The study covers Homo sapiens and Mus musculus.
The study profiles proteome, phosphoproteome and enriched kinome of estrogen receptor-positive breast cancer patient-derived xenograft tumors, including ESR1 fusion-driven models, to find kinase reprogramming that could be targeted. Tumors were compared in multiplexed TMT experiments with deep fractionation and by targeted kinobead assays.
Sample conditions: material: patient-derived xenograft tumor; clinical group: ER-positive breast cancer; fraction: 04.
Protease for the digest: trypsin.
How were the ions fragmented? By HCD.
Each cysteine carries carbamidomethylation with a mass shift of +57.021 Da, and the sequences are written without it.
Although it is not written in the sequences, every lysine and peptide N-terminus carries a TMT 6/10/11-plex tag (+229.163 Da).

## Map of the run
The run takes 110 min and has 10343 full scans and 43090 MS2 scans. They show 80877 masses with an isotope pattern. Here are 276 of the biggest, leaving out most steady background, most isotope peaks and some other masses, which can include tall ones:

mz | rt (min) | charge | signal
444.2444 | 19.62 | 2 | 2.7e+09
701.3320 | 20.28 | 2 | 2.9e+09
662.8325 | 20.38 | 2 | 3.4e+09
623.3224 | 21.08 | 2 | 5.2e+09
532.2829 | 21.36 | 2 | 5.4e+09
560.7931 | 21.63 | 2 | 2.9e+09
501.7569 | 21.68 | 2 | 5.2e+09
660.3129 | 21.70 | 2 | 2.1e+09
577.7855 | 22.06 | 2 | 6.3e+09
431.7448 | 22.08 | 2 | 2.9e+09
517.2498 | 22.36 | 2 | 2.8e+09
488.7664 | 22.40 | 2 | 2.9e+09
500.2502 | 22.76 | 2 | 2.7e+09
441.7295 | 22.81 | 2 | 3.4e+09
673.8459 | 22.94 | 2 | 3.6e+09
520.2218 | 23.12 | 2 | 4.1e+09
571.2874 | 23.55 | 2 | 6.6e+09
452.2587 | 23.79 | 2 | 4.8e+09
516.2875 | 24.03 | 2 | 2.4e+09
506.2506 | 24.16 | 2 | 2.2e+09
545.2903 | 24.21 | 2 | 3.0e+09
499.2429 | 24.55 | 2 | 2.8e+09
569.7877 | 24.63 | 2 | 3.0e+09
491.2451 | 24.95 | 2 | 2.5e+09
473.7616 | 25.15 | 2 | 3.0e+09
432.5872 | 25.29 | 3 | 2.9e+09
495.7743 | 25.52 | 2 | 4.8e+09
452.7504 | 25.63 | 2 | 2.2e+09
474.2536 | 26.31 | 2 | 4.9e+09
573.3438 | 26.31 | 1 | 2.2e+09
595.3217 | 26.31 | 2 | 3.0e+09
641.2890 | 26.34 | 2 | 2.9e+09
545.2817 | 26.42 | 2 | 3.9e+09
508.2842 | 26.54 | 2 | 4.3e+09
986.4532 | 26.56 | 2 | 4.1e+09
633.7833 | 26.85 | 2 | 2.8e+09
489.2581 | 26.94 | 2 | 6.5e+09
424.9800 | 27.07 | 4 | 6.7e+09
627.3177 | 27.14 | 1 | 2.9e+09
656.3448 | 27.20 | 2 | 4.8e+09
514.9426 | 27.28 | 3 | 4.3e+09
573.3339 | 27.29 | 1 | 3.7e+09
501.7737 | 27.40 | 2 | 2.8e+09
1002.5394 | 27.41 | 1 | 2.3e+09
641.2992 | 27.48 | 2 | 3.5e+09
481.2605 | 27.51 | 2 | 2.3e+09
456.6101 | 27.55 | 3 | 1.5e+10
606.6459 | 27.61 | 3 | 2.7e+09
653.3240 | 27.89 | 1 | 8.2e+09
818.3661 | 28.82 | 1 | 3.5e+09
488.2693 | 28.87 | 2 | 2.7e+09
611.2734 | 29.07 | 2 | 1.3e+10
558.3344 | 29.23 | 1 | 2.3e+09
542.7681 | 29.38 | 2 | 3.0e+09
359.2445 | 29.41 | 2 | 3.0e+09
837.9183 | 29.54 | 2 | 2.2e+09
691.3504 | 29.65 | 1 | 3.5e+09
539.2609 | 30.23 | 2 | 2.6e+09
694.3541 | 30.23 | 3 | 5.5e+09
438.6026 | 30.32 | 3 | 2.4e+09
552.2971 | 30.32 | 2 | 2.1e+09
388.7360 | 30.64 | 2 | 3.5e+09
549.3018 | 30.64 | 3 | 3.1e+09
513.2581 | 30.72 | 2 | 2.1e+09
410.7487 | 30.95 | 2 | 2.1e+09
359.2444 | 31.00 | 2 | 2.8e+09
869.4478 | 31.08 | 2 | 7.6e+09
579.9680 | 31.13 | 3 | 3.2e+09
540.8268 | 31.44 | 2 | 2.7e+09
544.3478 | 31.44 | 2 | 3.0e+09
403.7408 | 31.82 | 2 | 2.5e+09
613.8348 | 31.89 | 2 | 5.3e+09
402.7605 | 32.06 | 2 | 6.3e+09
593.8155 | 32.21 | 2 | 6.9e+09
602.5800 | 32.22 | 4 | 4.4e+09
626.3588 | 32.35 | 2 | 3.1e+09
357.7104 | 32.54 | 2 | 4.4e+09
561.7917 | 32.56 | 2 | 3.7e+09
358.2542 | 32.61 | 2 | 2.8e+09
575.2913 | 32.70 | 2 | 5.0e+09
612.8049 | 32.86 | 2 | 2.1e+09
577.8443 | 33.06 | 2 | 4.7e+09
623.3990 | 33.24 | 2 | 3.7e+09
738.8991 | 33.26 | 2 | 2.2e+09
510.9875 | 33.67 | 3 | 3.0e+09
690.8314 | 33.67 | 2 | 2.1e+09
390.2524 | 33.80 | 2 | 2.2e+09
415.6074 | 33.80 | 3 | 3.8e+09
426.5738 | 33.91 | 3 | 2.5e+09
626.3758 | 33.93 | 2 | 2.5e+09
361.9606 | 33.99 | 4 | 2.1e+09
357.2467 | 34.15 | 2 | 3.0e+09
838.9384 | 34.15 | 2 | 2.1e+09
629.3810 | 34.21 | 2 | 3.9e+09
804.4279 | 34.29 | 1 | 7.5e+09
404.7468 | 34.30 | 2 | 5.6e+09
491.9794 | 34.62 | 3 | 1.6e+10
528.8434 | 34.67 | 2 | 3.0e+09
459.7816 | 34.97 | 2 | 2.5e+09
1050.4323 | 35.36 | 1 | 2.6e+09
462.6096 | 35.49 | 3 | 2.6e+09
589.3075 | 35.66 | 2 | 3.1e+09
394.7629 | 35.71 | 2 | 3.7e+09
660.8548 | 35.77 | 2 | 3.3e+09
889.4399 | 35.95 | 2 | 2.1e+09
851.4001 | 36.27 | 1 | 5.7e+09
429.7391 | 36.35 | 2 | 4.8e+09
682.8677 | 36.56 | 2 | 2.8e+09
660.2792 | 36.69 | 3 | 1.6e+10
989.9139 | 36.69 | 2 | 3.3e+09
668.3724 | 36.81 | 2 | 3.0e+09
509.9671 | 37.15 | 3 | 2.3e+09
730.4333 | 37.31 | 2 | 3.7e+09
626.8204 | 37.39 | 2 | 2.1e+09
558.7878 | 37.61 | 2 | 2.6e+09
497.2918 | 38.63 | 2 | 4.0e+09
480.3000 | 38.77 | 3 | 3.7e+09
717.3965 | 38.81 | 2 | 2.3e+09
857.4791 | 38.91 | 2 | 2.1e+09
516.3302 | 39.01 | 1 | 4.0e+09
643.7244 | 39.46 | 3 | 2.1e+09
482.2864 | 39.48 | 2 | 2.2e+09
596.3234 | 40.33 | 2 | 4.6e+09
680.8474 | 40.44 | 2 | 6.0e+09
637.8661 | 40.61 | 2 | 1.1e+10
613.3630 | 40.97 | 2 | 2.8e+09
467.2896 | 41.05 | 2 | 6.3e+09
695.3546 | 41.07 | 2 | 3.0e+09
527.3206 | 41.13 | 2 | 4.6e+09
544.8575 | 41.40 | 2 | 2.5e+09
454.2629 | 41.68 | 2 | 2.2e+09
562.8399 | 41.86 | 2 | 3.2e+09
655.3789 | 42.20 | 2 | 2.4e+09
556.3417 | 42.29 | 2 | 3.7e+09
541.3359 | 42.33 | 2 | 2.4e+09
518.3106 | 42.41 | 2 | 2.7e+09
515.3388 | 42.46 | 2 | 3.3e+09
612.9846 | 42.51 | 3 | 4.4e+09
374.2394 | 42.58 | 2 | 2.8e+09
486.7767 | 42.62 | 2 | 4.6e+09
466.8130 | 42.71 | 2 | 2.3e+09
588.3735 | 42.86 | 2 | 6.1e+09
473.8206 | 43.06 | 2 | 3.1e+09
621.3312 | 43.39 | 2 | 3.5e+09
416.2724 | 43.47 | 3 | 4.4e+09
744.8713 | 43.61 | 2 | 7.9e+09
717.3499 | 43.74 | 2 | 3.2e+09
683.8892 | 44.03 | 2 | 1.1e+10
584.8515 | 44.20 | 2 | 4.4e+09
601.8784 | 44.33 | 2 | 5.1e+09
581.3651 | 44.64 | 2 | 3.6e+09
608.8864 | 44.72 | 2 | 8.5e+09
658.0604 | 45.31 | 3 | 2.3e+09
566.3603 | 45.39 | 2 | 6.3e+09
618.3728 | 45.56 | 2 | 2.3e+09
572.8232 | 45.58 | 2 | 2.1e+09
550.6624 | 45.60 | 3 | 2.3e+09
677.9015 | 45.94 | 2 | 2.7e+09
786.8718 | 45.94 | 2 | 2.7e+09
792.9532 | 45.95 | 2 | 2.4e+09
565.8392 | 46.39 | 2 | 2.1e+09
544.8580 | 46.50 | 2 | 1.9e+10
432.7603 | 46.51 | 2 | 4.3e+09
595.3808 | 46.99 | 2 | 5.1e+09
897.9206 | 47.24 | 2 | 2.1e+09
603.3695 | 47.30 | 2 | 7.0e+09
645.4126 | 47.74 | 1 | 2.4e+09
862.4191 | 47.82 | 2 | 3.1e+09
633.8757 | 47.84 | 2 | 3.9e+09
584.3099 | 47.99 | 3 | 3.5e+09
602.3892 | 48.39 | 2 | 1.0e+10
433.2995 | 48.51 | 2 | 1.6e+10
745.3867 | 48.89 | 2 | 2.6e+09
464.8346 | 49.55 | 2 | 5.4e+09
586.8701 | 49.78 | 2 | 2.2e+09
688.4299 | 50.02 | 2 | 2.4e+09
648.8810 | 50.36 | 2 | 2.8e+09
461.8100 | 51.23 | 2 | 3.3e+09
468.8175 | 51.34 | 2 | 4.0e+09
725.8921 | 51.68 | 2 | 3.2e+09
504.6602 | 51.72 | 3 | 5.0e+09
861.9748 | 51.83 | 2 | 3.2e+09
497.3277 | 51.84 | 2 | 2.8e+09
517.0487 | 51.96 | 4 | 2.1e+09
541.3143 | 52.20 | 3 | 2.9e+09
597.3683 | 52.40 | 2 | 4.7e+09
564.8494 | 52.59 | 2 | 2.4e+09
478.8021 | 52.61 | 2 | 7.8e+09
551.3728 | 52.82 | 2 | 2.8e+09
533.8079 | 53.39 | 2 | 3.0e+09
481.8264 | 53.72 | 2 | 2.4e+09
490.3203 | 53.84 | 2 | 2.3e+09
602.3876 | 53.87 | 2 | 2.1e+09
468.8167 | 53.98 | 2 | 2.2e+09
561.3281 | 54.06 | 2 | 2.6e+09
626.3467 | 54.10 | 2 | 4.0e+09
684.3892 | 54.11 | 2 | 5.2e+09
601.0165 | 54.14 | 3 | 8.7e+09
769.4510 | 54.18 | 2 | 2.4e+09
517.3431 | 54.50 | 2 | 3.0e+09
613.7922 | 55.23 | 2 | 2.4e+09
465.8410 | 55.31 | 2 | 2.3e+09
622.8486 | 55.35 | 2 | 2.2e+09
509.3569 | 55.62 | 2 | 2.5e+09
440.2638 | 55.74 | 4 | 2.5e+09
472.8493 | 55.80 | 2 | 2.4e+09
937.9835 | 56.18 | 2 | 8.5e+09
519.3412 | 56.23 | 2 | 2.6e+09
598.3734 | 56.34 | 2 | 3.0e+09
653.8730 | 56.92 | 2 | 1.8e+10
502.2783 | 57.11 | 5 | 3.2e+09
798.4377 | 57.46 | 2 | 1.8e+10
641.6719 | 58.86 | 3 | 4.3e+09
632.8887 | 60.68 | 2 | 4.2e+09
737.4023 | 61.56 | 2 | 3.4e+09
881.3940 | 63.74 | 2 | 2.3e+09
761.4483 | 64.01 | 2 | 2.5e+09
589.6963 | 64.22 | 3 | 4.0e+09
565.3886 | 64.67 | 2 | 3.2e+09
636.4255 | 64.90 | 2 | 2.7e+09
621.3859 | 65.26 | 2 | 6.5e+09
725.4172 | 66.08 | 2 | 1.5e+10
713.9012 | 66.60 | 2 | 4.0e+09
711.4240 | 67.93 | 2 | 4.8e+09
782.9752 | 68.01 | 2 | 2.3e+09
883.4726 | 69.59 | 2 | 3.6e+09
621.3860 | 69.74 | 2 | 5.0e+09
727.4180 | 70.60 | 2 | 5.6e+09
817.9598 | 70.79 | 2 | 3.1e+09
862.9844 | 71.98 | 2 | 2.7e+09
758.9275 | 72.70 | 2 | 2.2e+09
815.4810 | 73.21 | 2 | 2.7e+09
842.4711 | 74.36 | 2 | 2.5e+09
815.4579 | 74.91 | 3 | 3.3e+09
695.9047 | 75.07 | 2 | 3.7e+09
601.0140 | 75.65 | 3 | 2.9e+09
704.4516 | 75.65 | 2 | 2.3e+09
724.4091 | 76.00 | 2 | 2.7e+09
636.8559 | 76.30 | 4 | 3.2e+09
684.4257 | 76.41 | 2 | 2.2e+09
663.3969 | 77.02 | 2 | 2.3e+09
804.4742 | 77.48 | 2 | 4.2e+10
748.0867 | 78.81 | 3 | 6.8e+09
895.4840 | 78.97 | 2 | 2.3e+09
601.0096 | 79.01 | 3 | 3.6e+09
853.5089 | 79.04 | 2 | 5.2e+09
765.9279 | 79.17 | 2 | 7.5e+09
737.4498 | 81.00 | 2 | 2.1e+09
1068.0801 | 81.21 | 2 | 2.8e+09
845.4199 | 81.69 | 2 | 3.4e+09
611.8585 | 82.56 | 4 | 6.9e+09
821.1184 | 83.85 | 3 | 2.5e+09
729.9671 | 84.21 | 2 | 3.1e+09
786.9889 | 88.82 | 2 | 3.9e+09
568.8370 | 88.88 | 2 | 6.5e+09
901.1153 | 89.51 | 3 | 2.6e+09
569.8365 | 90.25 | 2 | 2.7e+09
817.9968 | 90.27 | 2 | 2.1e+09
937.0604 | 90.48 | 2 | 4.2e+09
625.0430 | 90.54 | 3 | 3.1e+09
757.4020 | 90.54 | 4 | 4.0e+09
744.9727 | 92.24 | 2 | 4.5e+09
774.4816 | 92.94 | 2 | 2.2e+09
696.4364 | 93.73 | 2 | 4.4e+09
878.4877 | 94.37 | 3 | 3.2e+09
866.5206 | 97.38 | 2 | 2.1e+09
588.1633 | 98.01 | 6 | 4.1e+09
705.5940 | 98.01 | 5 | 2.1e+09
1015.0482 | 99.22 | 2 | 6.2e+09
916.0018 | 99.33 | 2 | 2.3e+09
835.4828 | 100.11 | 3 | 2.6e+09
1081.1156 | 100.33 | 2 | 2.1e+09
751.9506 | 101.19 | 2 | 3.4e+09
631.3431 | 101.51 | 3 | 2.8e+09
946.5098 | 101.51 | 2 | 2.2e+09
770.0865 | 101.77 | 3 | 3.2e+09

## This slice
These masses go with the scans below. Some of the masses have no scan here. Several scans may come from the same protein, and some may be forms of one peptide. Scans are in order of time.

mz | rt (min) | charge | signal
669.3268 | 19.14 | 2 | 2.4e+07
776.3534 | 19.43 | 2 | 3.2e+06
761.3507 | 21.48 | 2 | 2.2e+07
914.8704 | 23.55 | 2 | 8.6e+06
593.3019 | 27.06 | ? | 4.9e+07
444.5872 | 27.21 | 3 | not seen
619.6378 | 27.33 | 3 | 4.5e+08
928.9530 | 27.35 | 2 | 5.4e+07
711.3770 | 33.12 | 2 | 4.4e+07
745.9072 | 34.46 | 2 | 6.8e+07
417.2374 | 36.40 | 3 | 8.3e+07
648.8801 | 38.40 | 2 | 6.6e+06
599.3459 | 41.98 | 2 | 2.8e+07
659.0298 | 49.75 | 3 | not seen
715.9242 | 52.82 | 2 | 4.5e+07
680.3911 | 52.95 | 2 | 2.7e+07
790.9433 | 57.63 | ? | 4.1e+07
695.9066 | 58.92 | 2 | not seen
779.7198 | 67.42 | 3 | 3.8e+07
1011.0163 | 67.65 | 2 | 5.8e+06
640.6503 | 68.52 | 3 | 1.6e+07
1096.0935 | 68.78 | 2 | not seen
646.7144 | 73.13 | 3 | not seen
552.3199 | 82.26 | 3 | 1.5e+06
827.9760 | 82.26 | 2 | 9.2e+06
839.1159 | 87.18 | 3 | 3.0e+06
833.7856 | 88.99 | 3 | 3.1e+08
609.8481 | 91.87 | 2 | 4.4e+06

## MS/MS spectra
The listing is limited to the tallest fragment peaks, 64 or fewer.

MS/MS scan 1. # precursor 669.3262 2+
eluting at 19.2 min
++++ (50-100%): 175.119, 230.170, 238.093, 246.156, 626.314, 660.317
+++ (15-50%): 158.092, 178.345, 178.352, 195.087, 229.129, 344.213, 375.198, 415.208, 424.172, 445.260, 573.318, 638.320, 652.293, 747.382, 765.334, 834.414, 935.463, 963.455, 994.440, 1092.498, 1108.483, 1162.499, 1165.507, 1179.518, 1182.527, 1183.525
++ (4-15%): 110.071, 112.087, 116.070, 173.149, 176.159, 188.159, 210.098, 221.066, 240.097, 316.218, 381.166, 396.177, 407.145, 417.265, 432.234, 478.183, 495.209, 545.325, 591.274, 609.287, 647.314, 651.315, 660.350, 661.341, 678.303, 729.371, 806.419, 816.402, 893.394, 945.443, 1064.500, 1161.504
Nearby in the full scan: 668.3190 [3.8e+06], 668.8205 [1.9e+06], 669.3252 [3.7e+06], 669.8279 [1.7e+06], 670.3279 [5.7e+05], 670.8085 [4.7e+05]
Assigned peaks:
- immonium R-NH3, 112.087
- y1-NH3, 158.092
- y1, 175.119
- y2-NH3, 229.129
- intact tag, 230.170
- y2, 246.156
- a1, 316.218
- b1, 344.213
- y3, 375.198
- a2, 417.265
- b2, 445.260
- a3, 545.325
- b3, 573.318
- y5, 591.274
- p-H2O++, 660.317
- b4, 660.350
- y6, 678.303
- b5-H2O, 729.371
- b5, 747.382
- y7, 765.334
- a6, 806.419
- b6-H2O, 816.402
- b6, 834.414
- y8, 893.394
- a7, 935.463
- b7-H2O, 945.443
- b7, 963.455
- y9, 994.440
- a8, 1064.500
- b8, 1092.498
Match: NTQSSSEEAR
Assignment confidence: 0.99
Could also be: none
From: NBAS subunit of NRZ tethering complex (NBAS, A2RRP1, Homo sapiens)

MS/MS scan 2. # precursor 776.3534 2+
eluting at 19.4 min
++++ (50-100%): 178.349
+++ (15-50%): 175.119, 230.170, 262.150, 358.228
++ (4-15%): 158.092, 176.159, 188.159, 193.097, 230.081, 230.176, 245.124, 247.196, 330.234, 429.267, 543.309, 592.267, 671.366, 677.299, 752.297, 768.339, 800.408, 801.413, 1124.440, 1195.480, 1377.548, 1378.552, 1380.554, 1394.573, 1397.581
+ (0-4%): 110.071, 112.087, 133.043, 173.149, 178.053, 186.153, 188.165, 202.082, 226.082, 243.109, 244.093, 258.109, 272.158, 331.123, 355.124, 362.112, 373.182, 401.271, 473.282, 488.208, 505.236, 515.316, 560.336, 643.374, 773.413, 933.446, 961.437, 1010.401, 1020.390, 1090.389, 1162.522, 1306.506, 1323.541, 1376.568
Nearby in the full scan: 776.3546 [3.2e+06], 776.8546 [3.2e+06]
Assigned peaks:
- immonium R-NH3, 112.087
- immonium C(cam), 133.043
- y1-NH3, 158.092
- y1, 175.119
- intact tag, 230.170
- y2-NH3, 245.124
- y2, 262.150
- a1, 330.234
- int. SNE, 331.123
- b1, 358.228
- int. CSN, 362.112
- y3-H2O, 373.182
- a2, 401.271
- b2, 429.267
- y4-NH3, 488.208
- y4, 505.236
- a3, 515.316
- b3, 543.309
- y5, 592.267
- a4, 643.374
- b4, 671.366
- y6, 752.297
- b5, 800.408
Match: QANQECSNESR
Assignment confidence: 0.99
Could also be: none
From: Tyrosine-protein kinase JAK2 (Jak2, Q62120, Mus musculus)

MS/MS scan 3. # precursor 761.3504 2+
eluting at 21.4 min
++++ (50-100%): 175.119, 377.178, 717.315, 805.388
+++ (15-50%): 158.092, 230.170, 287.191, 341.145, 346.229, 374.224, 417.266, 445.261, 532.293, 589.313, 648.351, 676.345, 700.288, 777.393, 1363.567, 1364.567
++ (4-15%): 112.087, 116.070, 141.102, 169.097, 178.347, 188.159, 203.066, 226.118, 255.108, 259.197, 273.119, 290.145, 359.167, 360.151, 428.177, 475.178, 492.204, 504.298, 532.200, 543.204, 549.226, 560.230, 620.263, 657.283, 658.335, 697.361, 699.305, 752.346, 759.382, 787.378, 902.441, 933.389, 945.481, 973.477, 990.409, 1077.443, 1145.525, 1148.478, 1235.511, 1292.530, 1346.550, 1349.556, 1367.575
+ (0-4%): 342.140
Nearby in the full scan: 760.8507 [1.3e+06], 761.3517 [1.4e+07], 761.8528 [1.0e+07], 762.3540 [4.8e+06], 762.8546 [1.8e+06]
Assigned peaks:
- immonium R-NH3, 112.087
- int. PA-CO, 141.102
- y1-NH3, 158.092
- int. PA, 169.097
- y1, 175.119
- int. DS, 203.066
- int. PAG, 226.118
- intact tag, 230.170
- a1, 259.197
- y2-NH3, 273.119
- b1, 287.191
- y2, 290.145
- int. PAGD, 341.145
- a2, 346.229
- y3-H2O, 359.167
- y3-NH3, 360.151
- b2, 374.224
- y3, 377.178
- a3, 417.266
- int. PAGDS, 428.177
- b3, 445.261
- y4-NH3, 475.178
- y4, 492.204
- a4, 504.298
- y5-NH3, 532.200
- b4, 532.293
- int. PAGDSD, 543.204
- y5, 549.226
- b5, 589.313
- y6, 620.263
- a6, 648.351
- b6-H2O, 658.335
- b6, 676.345
- y7-H2O, 699.305
- y7-NH3, 700.288
- y7, 717.315
- p-H2O++, 752.346
- a7, 777.393
- b7-H2O, 787.378
- b7, 805.388
- b8, 902.441
- y9, 933.389
- a9, 945.481
- b9, 973.477
- y10, 990.409
- y11, 1077.443
- b11, 1145.525
- y12, 1148.478
- y13, 1235.511
Match: GSASGSEPAGDSDR
Assignment confidence: 0.99
Could also be: none
From: Biotin--protein ligase (HLCS, P50747, Homo sapiens)

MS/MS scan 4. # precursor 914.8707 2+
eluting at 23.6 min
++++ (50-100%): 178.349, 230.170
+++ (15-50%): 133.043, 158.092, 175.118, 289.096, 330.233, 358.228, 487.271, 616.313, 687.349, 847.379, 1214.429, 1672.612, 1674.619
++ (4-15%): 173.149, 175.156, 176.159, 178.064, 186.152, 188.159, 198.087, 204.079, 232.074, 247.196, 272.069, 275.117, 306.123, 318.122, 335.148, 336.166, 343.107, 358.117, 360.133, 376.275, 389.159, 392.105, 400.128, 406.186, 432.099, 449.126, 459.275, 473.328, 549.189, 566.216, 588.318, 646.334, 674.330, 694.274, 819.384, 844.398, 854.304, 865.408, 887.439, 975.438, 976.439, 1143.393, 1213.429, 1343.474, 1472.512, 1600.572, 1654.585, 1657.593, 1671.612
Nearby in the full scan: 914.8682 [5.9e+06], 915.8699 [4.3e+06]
Assigned peaks:
- immonium C(cam), 133.043
- y1-NH3, 158.092
- y1, 175.118
- intact tag, 230.170
- y2-NH3, 318.122
- a1, 330.233
- y2, 335.148
- b1, 358.228
- int. ACQ, 360.133
- y3-NH3, 389.159
- int. CAC, 392.105
- y3, 406.186
- int. CQC, 449.126
- a2, 459.275
- b2, 487.271
- y4-NH3, 549.189
- y4, 566.216
- a3, 588.318
- b3, 616.313
- b4, 687.349
- y5, 694.274
- a5, 819.384
- b5, 847.379
- y6, 854.304
- b6, 975.438
- b6 isotope, 976.439
- y9, 1213.429
Match: QEEACQCQCACR
Assignment confidence: 0.99
Could also be: none
From: Metal regulatory transcription factor 1 (MTF1, Q14872, Homo sapiens)

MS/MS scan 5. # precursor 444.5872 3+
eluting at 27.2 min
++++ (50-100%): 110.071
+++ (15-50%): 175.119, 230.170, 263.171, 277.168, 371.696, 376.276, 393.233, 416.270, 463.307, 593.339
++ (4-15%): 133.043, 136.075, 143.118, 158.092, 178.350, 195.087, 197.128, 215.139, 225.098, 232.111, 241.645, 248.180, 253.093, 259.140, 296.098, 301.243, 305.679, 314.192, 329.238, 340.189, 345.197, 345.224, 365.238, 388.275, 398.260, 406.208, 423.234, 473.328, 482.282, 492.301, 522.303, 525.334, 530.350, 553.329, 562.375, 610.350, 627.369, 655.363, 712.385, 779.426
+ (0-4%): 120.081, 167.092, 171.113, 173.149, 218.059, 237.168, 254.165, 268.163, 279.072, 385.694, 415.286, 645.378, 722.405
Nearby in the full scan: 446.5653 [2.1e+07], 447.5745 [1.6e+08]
Assigned peaks:
- immonium H, 110.071
- immonium C(cam), 133.043
- int. HG-CO, 167.092
- int. HG, 195.087
- int. GC, 218.059
- int. SH, 225.098
- intact tag, 230.170
- b3-H2O++, 268.163
- b3++, 277.168
- a1, 301.243
- b4++, 305.679
- b1, 329.238
- y1, 376.276
- b5++, 385.694
- a2, 388.275
- b2-H2O, 398.260
- b2, 416.270
- y2, 463.307
- a3, 525.334
- b3, 553.329
- y3, 562.375
- b4, 610.350
- y4, 722.405
- y5, 779.426
Match: VSHGCVSK
Assignment confidence: 0.99
Could also be: none
From: Paired box protein Pax-1 (PAX1, P15863, Homo sapiens) (or a close relative)

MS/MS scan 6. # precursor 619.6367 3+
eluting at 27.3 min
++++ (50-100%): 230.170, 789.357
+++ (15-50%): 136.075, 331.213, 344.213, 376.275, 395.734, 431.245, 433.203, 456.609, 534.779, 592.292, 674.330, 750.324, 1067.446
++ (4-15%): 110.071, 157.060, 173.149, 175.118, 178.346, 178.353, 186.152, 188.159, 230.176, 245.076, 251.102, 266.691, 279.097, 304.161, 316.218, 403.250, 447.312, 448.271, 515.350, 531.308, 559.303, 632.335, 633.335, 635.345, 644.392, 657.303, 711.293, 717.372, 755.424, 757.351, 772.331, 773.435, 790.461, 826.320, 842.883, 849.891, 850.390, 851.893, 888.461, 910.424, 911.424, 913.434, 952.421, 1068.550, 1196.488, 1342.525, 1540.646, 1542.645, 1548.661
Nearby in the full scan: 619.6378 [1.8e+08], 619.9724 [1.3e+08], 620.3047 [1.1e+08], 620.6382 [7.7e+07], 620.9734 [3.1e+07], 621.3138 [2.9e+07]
Assigned peaks:
- immonium Y, 136.075
- intact tag, 230.170
- int. DE, 245.076
- int. DY-CO, 251.102
- y2++, 266.691
- int. DY, 279.097
- a1, 316.218
- y3++, 331.213
- b1, 344.213
- y1, 376.275
- y4++, 395.734
- a2, 403.250
- b2, 431.245
- y2-NH3, 515.350
- a3, 531.308
- y6++, 534.779
- b3, 559.303
- y7++, 592.292
- y3-NH3, 644.392
- b4-NH3, 657.303
- b4, 674.330
- y10++, 757.351
- b5-NH3, 772.331
- y4-NH3, 773.435
- b5, 789.357
- y4, 790.461
- y5-NH3, 888.461
- b6, 952.421
- b7, 1067.446
- y6, 1068.550
- b8, 1196.488
Match: NSQDDYDEERK
Assignment confidence: 0.99
Could also be: none
From: Signal recognition particle subunit SRP72 (SRP72, O76094, Homo sapiens)

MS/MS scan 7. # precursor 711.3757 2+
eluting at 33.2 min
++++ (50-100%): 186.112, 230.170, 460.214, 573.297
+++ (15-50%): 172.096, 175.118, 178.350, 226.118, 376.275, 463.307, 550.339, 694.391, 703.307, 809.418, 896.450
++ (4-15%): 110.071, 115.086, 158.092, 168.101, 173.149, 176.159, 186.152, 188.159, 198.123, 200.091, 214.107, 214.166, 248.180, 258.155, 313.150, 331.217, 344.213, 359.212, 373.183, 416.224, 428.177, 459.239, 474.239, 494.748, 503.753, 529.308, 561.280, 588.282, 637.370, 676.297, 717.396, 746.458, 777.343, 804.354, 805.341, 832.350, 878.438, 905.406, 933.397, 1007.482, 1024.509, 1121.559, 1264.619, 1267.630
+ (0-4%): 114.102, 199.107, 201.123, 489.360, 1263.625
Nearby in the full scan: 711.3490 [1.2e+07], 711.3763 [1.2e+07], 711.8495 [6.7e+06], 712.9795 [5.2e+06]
Assigned peaks:
- intact tag, 230.170
- a1, 331.217
- b1, 359.212
- y1, 376.275
- b2, 474.239
- y2, 489.360
- b4, 676.297
- y4, 746.458
- a5, 777.343
- b5, 805.341
- a6, 905.406
- b6, 933.397
Match: EDSDEQIK
Assignment confidence: 0.90
Could also be: none
From: Uveal autoantigen with coiled-coil domains and ankyrin repeats (UACA, Q9BZF9, Homo sapiens)
Probable co-eluting peptide: NDEDEPQKPEDK, charge 3, m/z 711.04; its peaks: b2 459.239, b3 588.282, b4 703.307, y4 717.396, b5 832.350

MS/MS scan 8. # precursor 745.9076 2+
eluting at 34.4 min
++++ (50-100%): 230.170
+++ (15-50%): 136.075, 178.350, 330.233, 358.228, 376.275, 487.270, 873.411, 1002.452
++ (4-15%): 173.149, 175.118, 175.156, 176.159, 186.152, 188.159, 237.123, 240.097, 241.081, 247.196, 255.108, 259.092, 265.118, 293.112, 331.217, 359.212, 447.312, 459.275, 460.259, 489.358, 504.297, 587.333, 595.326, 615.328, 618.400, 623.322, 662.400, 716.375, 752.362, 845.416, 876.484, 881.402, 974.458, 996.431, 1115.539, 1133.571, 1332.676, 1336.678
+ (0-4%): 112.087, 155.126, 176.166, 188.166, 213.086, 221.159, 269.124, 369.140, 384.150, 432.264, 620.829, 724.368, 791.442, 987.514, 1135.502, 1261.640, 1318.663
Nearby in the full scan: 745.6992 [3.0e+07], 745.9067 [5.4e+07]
Assigned peaks:
- intact tag, 230.170
- a1, 330.233
- b1, 358.228
- y1, 376.275
- a2, 459.275
- b2, 487.270
- y2, 489.358
- a3, 587.333
- b3, 615.328
- y3, 618.400
- a5, 845.416
- b5, 873.411
- y5, 876.484
- a6, 974.458
- y6-NH3, 987.514
- b6, 1002.452
- b7, 1115.539
Match: QEQEEELK
Assignment confidence: 0.99
Could also be: none
From: DnaJ homolog subfamily C member 25 (DNAJC25, Q9H1X3, Homo sapiens)
Probable co-eluting peptide: ETYEEDREYESQAK, charge 3, m/z 745.70; its peaks: y2 447.312, b2 460.259, b3 623.322, y4 662.400, b4 752.362, y5 791.442, b5 881.402, b6 996.431

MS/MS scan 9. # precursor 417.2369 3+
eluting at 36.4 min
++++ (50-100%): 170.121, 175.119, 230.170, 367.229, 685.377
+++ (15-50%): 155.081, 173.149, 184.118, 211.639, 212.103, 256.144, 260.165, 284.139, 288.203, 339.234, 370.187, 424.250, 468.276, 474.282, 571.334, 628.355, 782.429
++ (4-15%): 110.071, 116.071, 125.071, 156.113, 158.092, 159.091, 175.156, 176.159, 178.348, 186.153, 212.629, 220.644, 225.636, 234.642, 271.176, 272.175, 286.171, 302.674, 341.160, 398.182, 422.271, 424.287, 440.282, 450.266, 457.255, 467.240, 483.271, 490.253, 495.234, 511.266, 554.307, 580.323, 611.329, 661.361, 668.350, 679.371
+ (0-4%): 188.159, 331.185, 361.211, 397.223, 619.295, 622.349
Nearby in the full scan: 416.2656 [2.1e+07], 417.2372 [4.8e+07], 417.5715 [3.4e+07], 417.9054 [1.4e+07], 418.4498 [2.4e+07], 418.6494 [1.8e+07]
Assigned peaks:
- immonium H, 110.071
- int. PG, 155.081
- y1-NH3, 158.092
- immonium W, 159.091
- y1, 175.119
- b1++, 184.118
- int. PGG, 212.103
- b2-H2O++, 225.636
- intact tag, 230.170
- b2++, 234.642
- int. PW-CO, 256.144
- y2-NH3, 271.176
- int. PW, 284.139
- y4++, 286.171
- y2, 288.203
- b4-H2O++, 302.674
- b5-H2O++, 331.185
- a1, 339.234
- int. GPW, 341.160
- b1, 367.229
- int. PWI, 397.223
- int. GGPW, 398.182
- a2, 440.282
- b2-H2O, 450.266
- y3-NH3, 457.255
- b2, 468.276
- y3, 474.282
- int. PGGPW, 495.234
- y4-NH3, 554.307
- y4, 571.334
- y5-NH3, 611.329
- b4, 622.349
- y5, 628.355
- b5-H2O, 661.361
- y6-NH3, 668.350
- b5, 679.371
- y6, 685.377
- y7, 782.429
Match: HTPGGPWIR
Assignment confidence: 0.99
Could also be: none
From: Mannose-1-phosphate guanylyltransferase regulatory subunit alpha (GMPPA, Q96IJ6, Homo sapiens)

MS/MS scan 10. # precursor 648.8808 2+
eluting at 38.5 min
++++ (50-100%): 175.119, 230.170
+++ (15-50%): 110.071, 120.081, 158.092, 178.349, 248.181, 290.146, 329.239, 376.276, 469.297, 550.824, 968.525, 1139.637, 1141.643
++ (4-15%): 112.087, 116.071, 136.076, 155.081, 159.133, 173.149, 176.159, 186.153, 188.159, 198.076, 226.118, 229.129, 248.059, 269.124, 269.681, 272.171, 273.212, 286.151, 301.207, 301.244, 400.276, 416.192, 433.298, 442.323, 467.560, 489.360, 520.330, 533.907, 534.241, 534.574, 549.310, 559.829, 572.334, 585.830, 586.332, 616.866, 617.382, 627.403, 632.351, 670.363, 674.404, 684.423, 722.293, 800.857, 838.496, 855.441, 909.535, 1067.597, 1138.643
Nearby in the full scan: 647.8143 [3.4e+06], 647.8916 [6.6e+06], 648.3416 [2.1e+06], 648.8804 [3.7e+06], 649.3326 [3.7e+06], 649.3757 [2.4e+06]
Assigned peaks:
- immonium R-NH3, 112.087
- y1-NH3, 158.092
- y1, 175.119
- int. PGA, 226.118
- y2-NH3, 229.129
- intact tag, 230.170
- a1, 301.244
- b1, 329.239
- b2, 442.323
- b4, 627.403
- y8, 670.363
- b5, 684.423
- b7, 838.496
- y10, 855.441
- b8, 909.535
- y11, 968.525
Match: VLGQGPGAAAAR
Assignment confidence: 0.99
Could also be: none
From: PH domain leucine-rich repeat-containing protein phosphatase 1 (PHLPP1, O60346, Homo sapiens)

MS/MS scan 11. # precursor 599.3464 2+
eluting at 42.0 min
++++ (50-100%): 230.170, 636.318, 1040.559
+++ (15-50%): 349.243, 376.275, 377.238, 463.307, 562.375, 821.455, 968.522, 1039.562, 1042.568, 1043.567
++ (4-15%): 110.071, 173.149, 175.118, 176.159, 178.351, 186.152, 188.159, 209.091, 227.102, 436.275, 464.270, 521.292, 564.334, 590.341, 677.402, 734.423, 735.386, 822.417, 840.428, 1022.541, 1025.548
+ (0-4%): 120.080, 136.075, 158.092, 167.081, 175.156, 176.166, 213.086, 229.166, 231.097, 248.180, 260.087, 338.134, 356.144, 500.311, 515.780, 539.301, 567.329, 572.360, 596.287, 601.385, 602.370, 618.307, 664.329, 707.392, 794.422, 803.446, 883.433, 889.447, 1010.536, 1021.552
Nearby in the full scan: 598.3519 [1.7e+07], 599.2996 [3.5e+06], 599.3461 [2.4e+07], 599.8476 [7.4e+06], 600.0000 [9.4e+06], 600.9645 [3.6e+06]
Assigned peaks:
- immonium F, 120.080
- intact tag, 230.170
- int. SGD, 260.087
- a1, 349.243
- y1, 376.275
- b1, 377.238
- a2, 436.275
- y2, 463.307
- b2, 464.270
- b3, 521.292
- y3, 562.375
- p-H2O++, 590.341
- b4-H2O, 618.307
- b4, 636.318
- y4, 677.402
- a5, 707.392
- y5, 734.423
- b5, 735.386
- a6, 794.422
- y6-H2O, 803.446
- y6, 821.455
- b6, 822.417
Match: FSGDVSK
Assignment confidence: 0.99
Could also be: none
From: Exportin-T (XPOT, O43592, Homo sapiens) (or a close relative)

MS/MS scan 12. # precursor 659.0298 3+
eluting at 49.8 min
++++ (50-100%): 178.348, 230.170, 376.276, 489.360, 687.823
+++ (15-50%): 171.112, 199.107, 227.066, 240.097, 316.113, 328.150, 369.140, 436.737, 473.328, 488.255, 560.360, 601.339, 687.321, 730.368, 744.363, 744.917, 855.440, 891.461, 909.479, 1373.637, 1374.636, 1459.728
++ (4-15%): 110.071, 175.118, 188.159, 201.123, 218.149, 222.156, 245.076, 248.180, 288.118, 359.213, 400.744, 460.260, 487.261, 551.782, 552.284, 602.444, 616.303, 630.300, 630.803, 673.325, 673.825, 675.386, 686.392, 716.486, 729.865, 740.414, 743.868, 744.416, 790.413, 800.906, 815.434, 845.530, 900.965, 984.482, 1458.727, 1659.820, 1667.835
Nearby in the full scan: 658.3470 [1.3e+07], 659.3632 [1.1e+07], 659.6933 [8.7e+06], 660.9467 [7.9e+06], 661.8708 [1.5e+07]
Assigned peaks:
- intact tag, 230.170
- b1, 359.213
- y1, 376.276
- b5++, 436.737
- a2, 460.260
- b2, 488.255
- y2, 489.360
- b3, 601.339
- y3, 602.444
- b8++, 630.300
- b8++ isotope, 630.803
- b9++, 687.321
- y4, 716.486
- b4-NH3, 740.414
- b10++, 743.868
- b10++ isotope, 744.363
- y10++, 744.416
- y10++ isotope, 744.917
- y5, 845.530
- b5-NH3, 855.440
- b6-NH3, 984.482
- b9, 1373.637
- b9 isotope, 1374.636
Match: EEIRDEEENIIK
Assignment confidence: 0.99
Could also be: none
From: DnaJ homolog subfamily C member 25 (DNAJC25, Q9H1X3, Homo sapiens)

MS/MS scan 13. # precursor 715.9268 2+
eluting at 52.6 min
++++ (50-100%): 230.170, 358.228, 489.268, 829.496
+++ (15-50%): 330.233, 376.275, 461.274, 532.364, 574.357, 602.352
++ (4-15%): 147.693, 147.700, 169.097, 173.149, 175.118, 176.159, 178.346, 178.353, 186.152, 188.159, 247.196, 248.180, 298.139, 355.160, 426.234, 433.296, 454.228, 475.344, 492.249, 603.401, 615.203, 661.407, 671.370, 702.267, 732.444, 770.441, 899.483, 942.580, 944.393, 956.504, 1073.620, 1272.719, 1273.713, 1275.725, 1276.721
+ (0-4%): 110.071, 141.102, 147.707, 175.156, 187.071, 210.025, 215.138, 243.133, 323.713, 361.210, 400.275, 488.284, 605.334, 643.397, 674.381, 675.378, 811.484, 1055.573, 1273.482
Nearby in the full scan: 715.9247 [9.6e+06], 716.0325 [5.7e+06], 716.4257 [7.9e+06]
Assigned peaks:
- int. PA-CO, 141.102
- int. PA, 169.097
- int. EG, 187.071
- intact tag, 230.170
- int. PAE, 298.139
- a1, 330.233
- int. PAEG, 355.160
- b1, 358.228
- y1, 376.275
- int. PAEGV, 454.228
- a2, 461.274
- y2, 475.344
- b2, 489.268
- y3, 532.364
- a3, 574.357
- b3, 602.352
- y4-H2O, 643.397
- y4, 661.407
- y5, 732.444
- b5, 770.441
- y6-H2O, 811.484
- y6, 829.496
- b6, 899.483
- y7, 942.580
- b7, 956.504
- b8, 1055.573
- y8, 1073.620
Match: QMLPAEGVK
Assignment confidence: 0.99
Could also be: none
From: NBAS subunit of NRZ tethering complex (NBAS, A2RRP1, Homo sapiens)

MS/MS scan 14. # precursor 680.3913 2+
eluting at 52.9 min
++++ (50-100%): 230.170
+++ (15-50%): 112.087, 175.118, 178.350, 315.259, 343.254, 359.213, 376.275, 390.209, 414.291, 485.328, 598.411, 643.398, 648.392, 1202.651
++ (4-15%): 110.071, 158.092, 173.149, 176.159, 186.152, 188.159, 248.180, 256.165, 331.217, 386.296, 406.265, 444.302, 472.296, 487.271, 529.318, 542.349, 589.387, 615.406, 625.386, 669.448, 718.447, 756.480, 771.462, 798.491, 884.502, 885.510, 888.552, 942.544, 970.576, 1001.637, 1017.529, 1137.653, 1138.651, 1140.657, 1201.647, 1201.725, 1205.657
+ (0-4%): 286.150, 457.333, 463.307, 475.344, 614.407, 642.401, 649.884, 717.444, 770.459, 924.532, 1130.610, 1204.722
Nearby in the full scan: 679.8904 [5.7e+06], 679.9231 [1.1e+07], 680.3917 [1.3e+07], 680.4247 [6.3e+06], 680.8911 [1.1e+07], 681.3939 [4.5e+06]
Assigned peaks:
- immonium R-NH3, 112.087
- y1-NH3, 158.092
- y1, 175.118
- intact tag, 230.170
- y3-NH3, 286.150
- a1, 315.259
- b1, 343.254
- a2, 386.296
- y4, 390.209
- b2, 414.291
- b3, 542.349
- a4, 615.406
- b4-H2O, 625.386
- b4, 643.398
- b5, 756.480
- b7, 970.576
- y10, 1017.529
Match: LAQTLVDSGAR
Assignment confidence: 0.99
Could also be: none
From: Zinc finger protein 618 (ZNF618, Q5T7W0, Homo sapiens)
Probable co-eluting peptide: EIGIQNVK, charge 2, m/z 679.92; its peaks: y1 376.275, b2 472.296, y2 475.344, b3 529.318, y3 589.387, b4 642.401, y4 717.444, b5 770.459, b6 884.502

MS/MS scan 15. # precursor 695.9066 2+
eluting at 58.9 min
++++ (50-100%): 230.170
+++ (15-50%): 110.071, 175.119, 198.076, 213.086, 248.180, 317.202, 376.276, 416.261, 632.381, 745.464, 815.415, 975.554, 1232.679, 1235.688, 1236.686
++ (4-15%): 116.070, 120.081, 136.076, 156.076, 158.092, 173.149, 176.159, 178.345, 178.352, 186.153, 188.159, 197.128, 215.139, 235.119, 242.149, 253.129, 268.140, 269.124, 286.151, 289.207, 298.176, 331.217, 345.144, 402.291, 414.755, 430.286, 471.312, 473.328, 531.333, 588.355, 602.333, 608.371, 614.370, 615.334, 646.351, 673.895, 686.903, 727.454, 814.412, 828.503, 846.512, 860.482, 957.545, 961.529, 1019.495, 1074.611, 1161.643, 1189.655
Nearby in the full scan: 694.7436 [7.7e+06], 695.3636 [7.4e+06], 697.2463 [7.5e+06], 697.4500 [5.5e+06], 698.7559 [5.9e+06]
Assigned peaks:
- y1-NH3, 158.092
- y1, 175.119
- intact tag, 230.170
- y2-NH3, 286.151
- a1, 289.207
- b1, 317.202
- a2, 402.291
- y3, 416.261
- b2, 430.286
- b3, 531.333
- b4-H2O, 614.370
- b4, 632.381
- y5, 646.351
- p-H2O++, 686.903
- b5-H2O, 727.454
- b5, 745.464
- b6-H2O, 828.503
- b6, 846.512
- y7, 860.482
- b7-H2O, 957.545
- y8, 961.529
- b7, 975.554
- y9, 1074.611
Match: SLTTITELQR
Assignment confidence: 0.99
Could also be: none
From: Uveal autoantigen with coiled-coil domains and ankyrin repeats (UACA, Q9BZF9, Homo sapiens)

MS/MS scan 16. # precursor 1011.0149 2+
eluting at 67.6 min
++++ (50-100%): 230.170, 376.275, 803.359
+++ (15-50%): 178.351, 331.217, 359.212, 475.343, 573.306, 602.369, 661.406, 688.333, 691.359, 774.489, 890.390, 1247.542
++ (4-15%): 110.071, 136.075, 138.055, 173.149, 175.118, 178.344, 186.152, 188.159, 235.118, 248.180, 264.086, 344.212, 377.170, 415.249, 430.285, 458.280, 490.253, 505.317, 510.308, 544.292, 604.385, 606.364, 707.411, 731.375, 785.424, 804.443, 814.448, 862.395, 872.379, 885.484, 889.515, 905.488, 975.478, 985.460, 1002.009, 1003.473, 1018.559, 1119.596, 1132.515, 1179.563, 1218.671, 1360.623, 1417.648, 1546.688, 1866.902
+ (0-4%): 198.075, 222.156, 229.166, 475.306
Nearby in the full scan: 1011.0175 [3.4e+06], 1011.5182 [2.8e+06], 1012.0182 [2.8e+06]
Assigned peaks:
- intact tag, 230.170
- a1, 331.217
- b1, 359.212
- y1, 376.275
- a2, 430.285
- b2, 458.280
- y2, 475.343
- b3, 573.306
- y3, 604.385
- y4, 661.406
- b4, 688.333
- y5, 774.489
- b5, 803.359
- a6, 862.395
- b6-H2O, 872.379
- y6, 889.515
- b6, 890.390
- a7, 975.478
- b7-H2O, 985.460
- p-H2O++, 1002.009
- b7, 1003.473
- y7, 1018.559
- b8, 1132.515
- y9, 1218.671
- b9, 1247.542
- b10, 1360.623
- b11, 1417.648
- b12, 1546.688
Match: EVDDDSIEDLGEVK
Assignment confidence: 0.99
Could also be: none
From: Density-regulated protein (DENR, O43583, Homo sapiens)

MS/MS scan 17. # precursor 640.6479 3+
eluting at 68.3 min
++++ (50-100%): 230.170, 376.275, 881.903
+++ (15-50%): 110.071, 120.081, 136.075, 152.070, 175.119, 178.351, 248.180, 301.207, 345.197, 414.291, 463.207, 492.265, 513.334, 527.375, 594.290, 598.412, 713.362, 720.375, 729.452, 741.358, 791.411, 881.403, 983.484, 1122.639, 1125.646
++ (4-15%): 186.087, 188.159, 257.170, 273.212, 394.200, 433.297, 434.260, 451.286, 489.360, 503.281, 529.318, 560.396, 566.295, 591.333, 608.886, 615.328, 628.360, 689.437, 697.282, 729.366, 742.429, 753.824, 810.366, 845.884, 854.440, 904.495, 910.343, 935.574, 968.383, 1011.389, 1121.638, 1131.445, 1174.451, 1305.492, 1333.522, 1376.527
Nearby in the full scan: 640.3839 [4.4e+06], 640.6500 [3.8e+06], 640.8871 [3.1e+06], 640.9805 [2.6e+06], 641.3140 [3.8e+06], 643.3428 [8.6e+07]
Assigned peaks:
- immonium Y, 136.075
- y1, 175.119
- intact tag, 230.170
- a1, 273.212
- b1, 301.207
- b2, 414.291
- y3, 463.207
- b3, 527.375
- b4, 598.412
- y11++, 697.282
- b5, 729.452
- y12++, 753.824
- y13++, 810.366
- y7-NH3, 910.343
- y8-NH3, 1011.389
- y9-NH3, 1174.451
- y10-NH3, 1305.492
- y11-NH3, 1376.527
Match: ALLAMYTNQAEQCR with a sodium ion in place of a proton (+21.982 Da) (unlocalised)
Assignment confidence: 0.90
Could also be: none
From: Signal recognition particle subunit SRP72 (SRP72, O76094, Homo sapiens)

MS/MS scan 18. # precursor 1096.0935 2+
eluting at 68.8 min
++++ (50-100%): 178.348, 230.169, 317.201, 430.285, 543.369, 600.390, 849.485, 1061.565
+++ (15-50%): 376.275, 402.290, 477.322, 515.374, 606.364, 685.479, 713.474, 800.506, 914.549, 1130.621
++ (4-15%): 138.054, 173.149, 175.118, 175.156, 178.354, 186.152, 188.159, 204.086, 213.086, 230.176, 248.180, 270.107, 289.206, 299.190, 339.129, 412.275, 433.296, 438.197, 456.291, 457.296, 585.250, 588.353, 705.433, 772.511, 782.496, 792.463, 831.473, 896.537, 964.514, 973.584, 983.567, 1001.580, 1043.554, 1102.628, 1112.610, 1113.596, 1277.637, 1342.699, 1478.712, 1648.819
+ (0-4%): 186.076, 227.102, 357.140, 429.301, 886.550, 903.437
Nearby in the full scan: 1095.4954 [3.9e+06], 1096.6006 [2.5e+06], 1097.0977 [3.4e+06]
Assigned peaks:
- int. PN[Deamidated], 213.086
- int. EP, 227.102
- intact tag, 230.169
- int. PN[Deamidated]G, 270.107
- a1, 289.206
- b1, 317.201
- int. PN[Deamidated]GS, 357.140
- y1, 376.275
- a2, 402.290
- b2-H2O, 412.275
- b2, 430.285
- y2, 477.322
- a3, 515.374
- b3, 543.369
- int. PN[Deamidated]GSVE, 585.250
- y3-H2O, 588.353
- b4, 600.390
- y3, 606.364
- a5, 685.479
- y4, 705.433
- b5, 713.474
- a6, 772.511
- b6-H2O, 782.496
- y5, 792.463
- b6, 800.506
- y6-H2O, 831.473
- y6, 849.485
- a7, 886.550
- b7-H2O, 896.537
- b7, 914.549
- y7, 964.514
- a8, 973.584
- b8-H2O, 983.567
- b8, 1001.580
- y8-H2O, 1043.554
- y8, 1061.565
- a9, 1102.628
- b9-H2O, 1112.610
- b9-NH3, 1113.596
- b9, 1130.621
- y10, 1277.637
- b11, 1342.699
- y12, 1478.712
- y14, 1648.819
Match: SLLGLSNSEPN[Deamidated]GSVETK
Assignment confidence: 0.99
Could also be: none
From: Striatin-3 (STRN3, Q13033, Homo sapiens)

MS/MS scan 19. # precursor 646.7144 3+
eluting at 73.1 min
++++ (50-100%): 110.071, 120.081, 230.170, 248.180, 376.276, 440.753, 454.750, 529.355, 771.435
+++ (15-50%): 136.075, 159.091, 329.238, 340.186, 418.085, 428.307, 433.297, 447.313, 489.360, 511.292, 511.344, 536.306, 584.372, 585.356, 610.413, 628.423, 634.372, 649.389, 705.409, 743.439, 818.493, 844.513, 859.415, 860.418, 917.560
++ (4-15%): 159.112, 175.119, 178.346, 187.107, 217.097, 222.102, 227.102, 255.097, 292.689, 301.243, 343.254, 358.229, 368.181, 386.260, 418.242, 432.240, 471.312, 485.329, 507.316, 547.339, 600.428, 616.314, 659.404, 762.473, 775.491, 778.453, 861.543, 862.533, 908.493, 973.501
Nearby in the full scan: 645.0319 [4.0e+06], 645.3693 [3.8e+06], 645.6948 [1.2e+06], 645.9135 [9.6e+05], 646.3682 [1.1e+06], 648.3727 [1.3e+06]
Assigned peaks:
- immonium H, 110.071
- immonium W, 159.091
- intact tag, 230.170
- b1, 358.229
- y1, 376.276
- y2, 433.297
- b5++, 454.750
- b2, 471.312
- y8-NH3++, 507.316
- b6++, 511.292
- y3, 547.339
- b3, 585.356
- y4, 634.372
- y5, 705.409
- a4, 743.439
- b4, 771.435
- y6, 818.493
- b5, 908.493
- y7, 917.560
Match: QINWHLVLASNGK
Assignment confidence: 0.99
Could also be: none
From: NBAS subunit of NRZ tethering complex (NBAS, A2RRP1, Homo sapiens)

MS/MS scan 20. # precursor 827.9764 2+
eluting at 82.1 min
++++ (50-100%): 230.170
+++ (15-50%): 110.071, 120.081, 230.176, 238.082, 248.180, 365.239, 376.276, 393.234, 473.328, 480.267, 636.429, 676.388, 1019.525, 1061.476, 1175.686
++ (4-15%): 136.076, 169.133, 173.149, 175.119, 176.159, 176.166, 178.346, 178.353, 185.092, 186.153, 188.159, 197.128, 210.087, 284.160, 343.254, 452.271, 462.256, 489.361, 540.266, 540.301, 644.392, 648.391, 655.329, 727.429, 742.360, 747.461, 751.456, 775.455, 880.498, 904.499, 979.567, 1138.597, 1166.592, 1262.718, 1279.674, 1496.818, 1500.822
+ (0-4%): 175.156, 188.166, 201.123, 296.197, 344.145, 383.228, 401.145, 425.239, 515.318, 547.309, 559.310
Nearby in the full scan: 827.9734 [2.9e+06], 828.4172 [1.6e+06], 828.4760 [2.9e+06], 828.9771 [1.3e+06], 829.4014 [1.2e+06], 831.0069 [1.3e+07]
Assigned peaks:
- immonium F, 120.081
- immonium Y, 136.076
- int. PV-CO, 169.133
- int. SP, 185.092
- int. PV, 197.128
- intact tag, 230.170
- int. SPV, 284.160
- int. PVV, 296.197
- int. VED, 344.145
- a1, 365.239
- y1, 376.276
- int. SPVV, 383.228
- b1, 393.234
- int. PVVE, 425.239
- a2, 452.271
- b2-H2O, 462.256
- b2, 480.267
- y2, 489.361
- int. PVVED, 540.266
- b3-H2O, 559.310
- y3, 636.429
- a4, 648.391
- b4, 676.388
- a5, 747.461
- y4, 751.456
- b5, 775.455
- y5, 880.498
- b6, 904.499
- y6, 979.567
- b7, 1019.525
- a8, 1138.597
- b8, 1166.592
- y8, 1175.686
- y9, 1262.718
- b9, 1279.674
Match: YSPVVEDFIK
Assignment confidence: 0.99
Could also be: none
From: Protein SAAL1 (SAAL1, Q96ER3, Homo sapiens)

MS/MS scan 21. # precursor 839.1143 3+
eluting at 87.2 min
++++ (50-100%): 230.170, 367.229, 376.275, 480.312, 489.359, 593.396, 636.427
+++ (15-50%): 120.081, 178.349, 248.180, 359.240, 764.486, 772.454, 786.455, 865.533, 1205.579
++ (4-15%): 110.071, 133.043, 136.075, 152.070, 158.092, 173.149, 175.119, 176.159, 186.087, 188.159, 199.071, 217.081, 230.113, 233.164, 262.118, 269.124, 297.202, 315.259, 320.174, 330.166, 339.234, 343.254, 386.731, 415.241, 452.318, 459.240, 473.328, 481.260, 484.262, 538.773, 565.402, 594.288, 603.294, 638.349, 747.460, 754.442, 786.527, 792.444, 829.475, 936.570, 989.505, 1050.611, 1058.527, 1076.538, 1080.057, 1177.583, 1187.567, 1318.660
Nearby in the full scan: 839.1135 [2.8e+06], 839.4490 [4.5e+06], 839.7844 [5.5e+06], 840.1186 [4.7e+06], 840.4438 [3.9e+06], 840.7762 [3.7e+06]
Assigned peaks: -
Match: unidentified

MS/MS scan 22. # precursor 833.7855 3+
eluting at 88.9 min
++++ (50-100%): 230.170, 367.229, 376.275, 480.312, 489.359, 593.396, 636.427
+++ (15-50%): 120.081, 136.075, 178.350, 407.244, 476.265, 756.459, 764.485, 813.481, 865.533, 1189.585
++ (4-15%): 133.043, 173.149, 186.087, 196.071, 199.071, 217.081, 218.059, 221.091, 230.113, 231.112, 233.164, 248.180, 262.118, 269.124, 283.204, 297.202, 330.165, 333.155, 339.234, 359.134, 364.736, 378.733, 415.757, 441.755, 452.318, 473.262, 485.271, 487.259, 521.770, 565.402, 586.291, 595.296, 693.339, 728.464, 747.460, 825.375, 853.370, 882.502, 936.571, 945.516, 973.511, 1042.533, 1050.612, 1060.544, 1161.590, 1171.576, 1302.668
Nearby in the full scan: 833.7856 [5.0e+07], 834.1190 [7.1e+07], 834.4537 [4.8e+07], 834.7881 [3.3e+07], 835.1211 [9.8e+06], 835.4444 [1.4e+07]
Assigned peaks:
- immonium F, 120.081
- immonium C(cam), 133.043
- immonium Y, 136.075
- int. NA, 186.087
- int. SE-H2O, 199.071
- int. SE, 217.081
- int. GC, 218.059
- int. YG, 221.091
- int. TQ, 230.113
- intact tag, 230.170
- int. FN, 262.118
- b3++, 297.202
- int. SEI, 330.165
- int. FNA, 333.155
- a1, 339.234
- b1, 367.229
- y1, 376.275
- b4++, 378.733
- b5++, 407.244
- a2, 452.318
- b2, 480.312
- b6++, 487.259
- y2, 489.359
- b7-H2O++, 521.770
- a3, 565.402
- b8-H2O++, 586.291
- b3, 593.396
- b8++, 595.296
- y3, 636.427
- a4, 728.464
- y4-NH3, 747.460
- b4, 756.459
- y4, 764.485
- b5, 813.481
- y5, 865.533
- y6, 936.571
- a6, 945.516
- b6, 973.511
- b7-H2O, 1042.533
- y7, 1050.612
- b7, 1060.544
- a8, 1161.590
- b8-H2O, 1171.576
- b8, 1189.585
- b9, 1302.668
Match: HILYGCSEIFNATQFIK
Assignment confidence: 0.60
Could also be: HILYGCSELFNATQFIK, 0.40
Leucine and isoleucine cannot be told apart here.
From: Sec1 family domain-containing protein 1 (Scfd1, Q8BRF7, Mus musculus)

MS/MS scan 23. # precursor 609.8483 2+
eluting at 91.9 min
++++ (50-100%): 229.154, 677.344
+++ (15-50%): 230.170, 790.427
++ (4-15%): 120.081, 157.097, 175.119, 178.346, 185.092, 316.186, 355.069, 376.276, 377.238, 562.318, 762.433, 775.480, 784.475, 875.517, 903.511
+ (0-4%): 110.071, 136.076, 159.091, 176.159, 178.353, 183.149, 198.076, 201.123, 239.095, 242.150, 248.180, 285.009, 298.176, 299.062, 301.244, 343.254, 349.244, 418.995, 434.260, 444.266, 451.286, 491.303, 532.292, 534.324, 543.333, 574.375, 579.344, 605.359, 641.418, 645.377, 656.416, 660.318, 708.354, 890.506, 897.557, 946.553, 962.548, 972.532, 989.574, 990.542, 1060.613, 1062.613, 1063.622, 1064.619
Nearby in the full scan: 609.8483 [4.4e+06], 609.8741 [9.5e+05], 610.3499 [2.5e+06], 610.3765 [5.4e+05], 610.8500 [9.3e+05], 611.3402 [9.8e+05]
Assigned peaks:
- immonium F, 120.081
- int. SP-CO, 157.097
- int. SP, 185.092
- int. IS, 201.123
- y2, 229.154
- intact tag, 230.170
- y3-H2O, 298.176
- y3, 316.186
- a1, 349.244
- b1, 377.238
- b2, 434.260
- a3, 534.324
- b3, 562.318
- b4-NH3, 660.318
- b4, 677.344
- a5, 762.433
- b5, 790.427
- a6, 875.517
- b6, 903.511
- a7, 962.548
- b7-H2O, 972.532
- b7, 990.542
Match: FGQDIISPL
Assignment confidence: 0.99
Could also be: none
From: Sec1 family domain-containing protein 1 (Scfd1, Q8BRF7, Mus musculus)

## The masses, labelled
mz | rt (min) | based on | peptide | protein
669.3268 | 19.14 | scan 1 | NTQSSSEEAR | NBAS
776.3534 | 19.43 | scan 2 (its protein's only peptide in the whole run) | QANQECSNESR | Jak2 (rests on one peptide)
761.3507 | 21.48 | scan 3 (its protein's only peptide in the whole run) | GSASGSEPAGDSDR | HLCS (rests on one peptide)
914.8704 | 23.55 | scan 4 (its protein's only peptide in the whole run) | QEEACQCQCACR | MTF1 (rests on one peptide)
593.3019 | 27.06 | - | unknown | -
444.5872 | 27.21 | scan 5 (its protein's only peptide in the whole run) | VSHGCVSK | PAX1 (or a close relative) (rests on one peptide)
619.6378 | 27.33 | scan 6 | NSQDDYDEERK | SRP72
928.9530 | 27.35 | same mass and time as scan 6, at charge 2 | NSQDDYDEERK | SRP72
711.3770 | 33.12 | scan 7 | EDSDEQIK | UACA
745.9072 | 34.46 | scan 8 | QEQEEELK | DNAJC25
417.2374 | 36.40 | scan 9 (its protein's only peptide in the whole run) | HTPGGPWIR | GMPPA (rests on one peptide)
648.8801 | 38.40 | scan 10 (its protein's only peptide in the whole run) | VLGQGPGAAAAR | PHLPP1 (rests on one peptide)
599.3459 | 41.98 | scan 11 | FSGDVSK | XPOT (or a close relative)
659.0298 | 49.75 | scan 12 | EEIRDEEENIIK | DNAJC25
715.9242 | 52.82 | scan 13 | QMLPAEGVK | NBAS
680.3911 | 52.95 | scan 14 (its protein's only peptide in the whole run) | LAQTLVDSGAR | ZNF618 (rests on one peptide)
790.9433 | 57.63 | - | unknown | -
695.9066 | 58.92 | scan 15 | SLTTITELQR | UACA
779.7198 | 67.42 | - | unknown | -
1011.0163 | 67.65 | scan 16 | EVDDDSIEDLGEVK | DENR
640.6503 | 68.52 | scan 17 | ALLAMYTNQAEQCR plus a sodium ion in place of a proton (+21.982 Da), site not determined | SRP72
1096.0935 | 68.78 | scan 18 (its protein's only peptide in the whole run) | SLLGLSNSEPN[Deamidated]GSVETK | STRN3 (rests on one peptide)
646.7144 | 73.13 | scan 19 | QINWHLVLASNGK | NBAS
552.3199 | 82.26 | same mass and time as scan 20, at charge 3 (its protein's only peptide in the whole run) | YSPVVEDFIK | SAAL1 (rests on one peptide)
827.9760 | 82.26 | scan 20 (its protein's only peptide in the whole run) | YSPVVEDFIK | SAAL1 (rests on one peptide)
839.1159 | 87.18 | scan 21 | unknown | -
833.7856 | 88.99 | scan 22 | HILYGCSEIFNATQFIK (I or L uncertain) | Scfd1
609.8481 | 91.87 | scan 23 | FGQDIISPL | Scfd1

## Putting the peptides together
- Scans 1, 13 and 19: 3 peptides of NBAS subunit of NRZ tethering complex (NBAS, A2RRP1, Homo sapiens). These scans cover residues 87-99, 1064-1073 and 2232-2240 of its 2371 residues.
- Scans 6 and 17: 2 peptides of Signal recognition particle subunit SRP72 (SRP72, O76094, Homo sapiens). These scans cover residues 138-148 and 311-324 of its 671 residues.
- Scans 7 and 15: 2 peptides of Uveal autoantigen with coiled-coil domains and ankyrin repeats (UACA, Q9BZF9, Homo sapiens). These scans cover residues 486-493 and 1296-1305 of its 1416 residues.
- Scans 8 and 12: 2 peptides of DnaJ homolog subfamily C member 25 (DNAJC25, Q9H1X3, Homo sapiens). These scans cover residues 212-223 and 324-331 of its 360 residues.
- Scans 22 and 23: 2 peptides of Sec1 family domain-containing protein 1 (Scfd1, Q8BRF7, Mus musculus). These scans cover residues 48-56 and 615-631 of its 639 residues.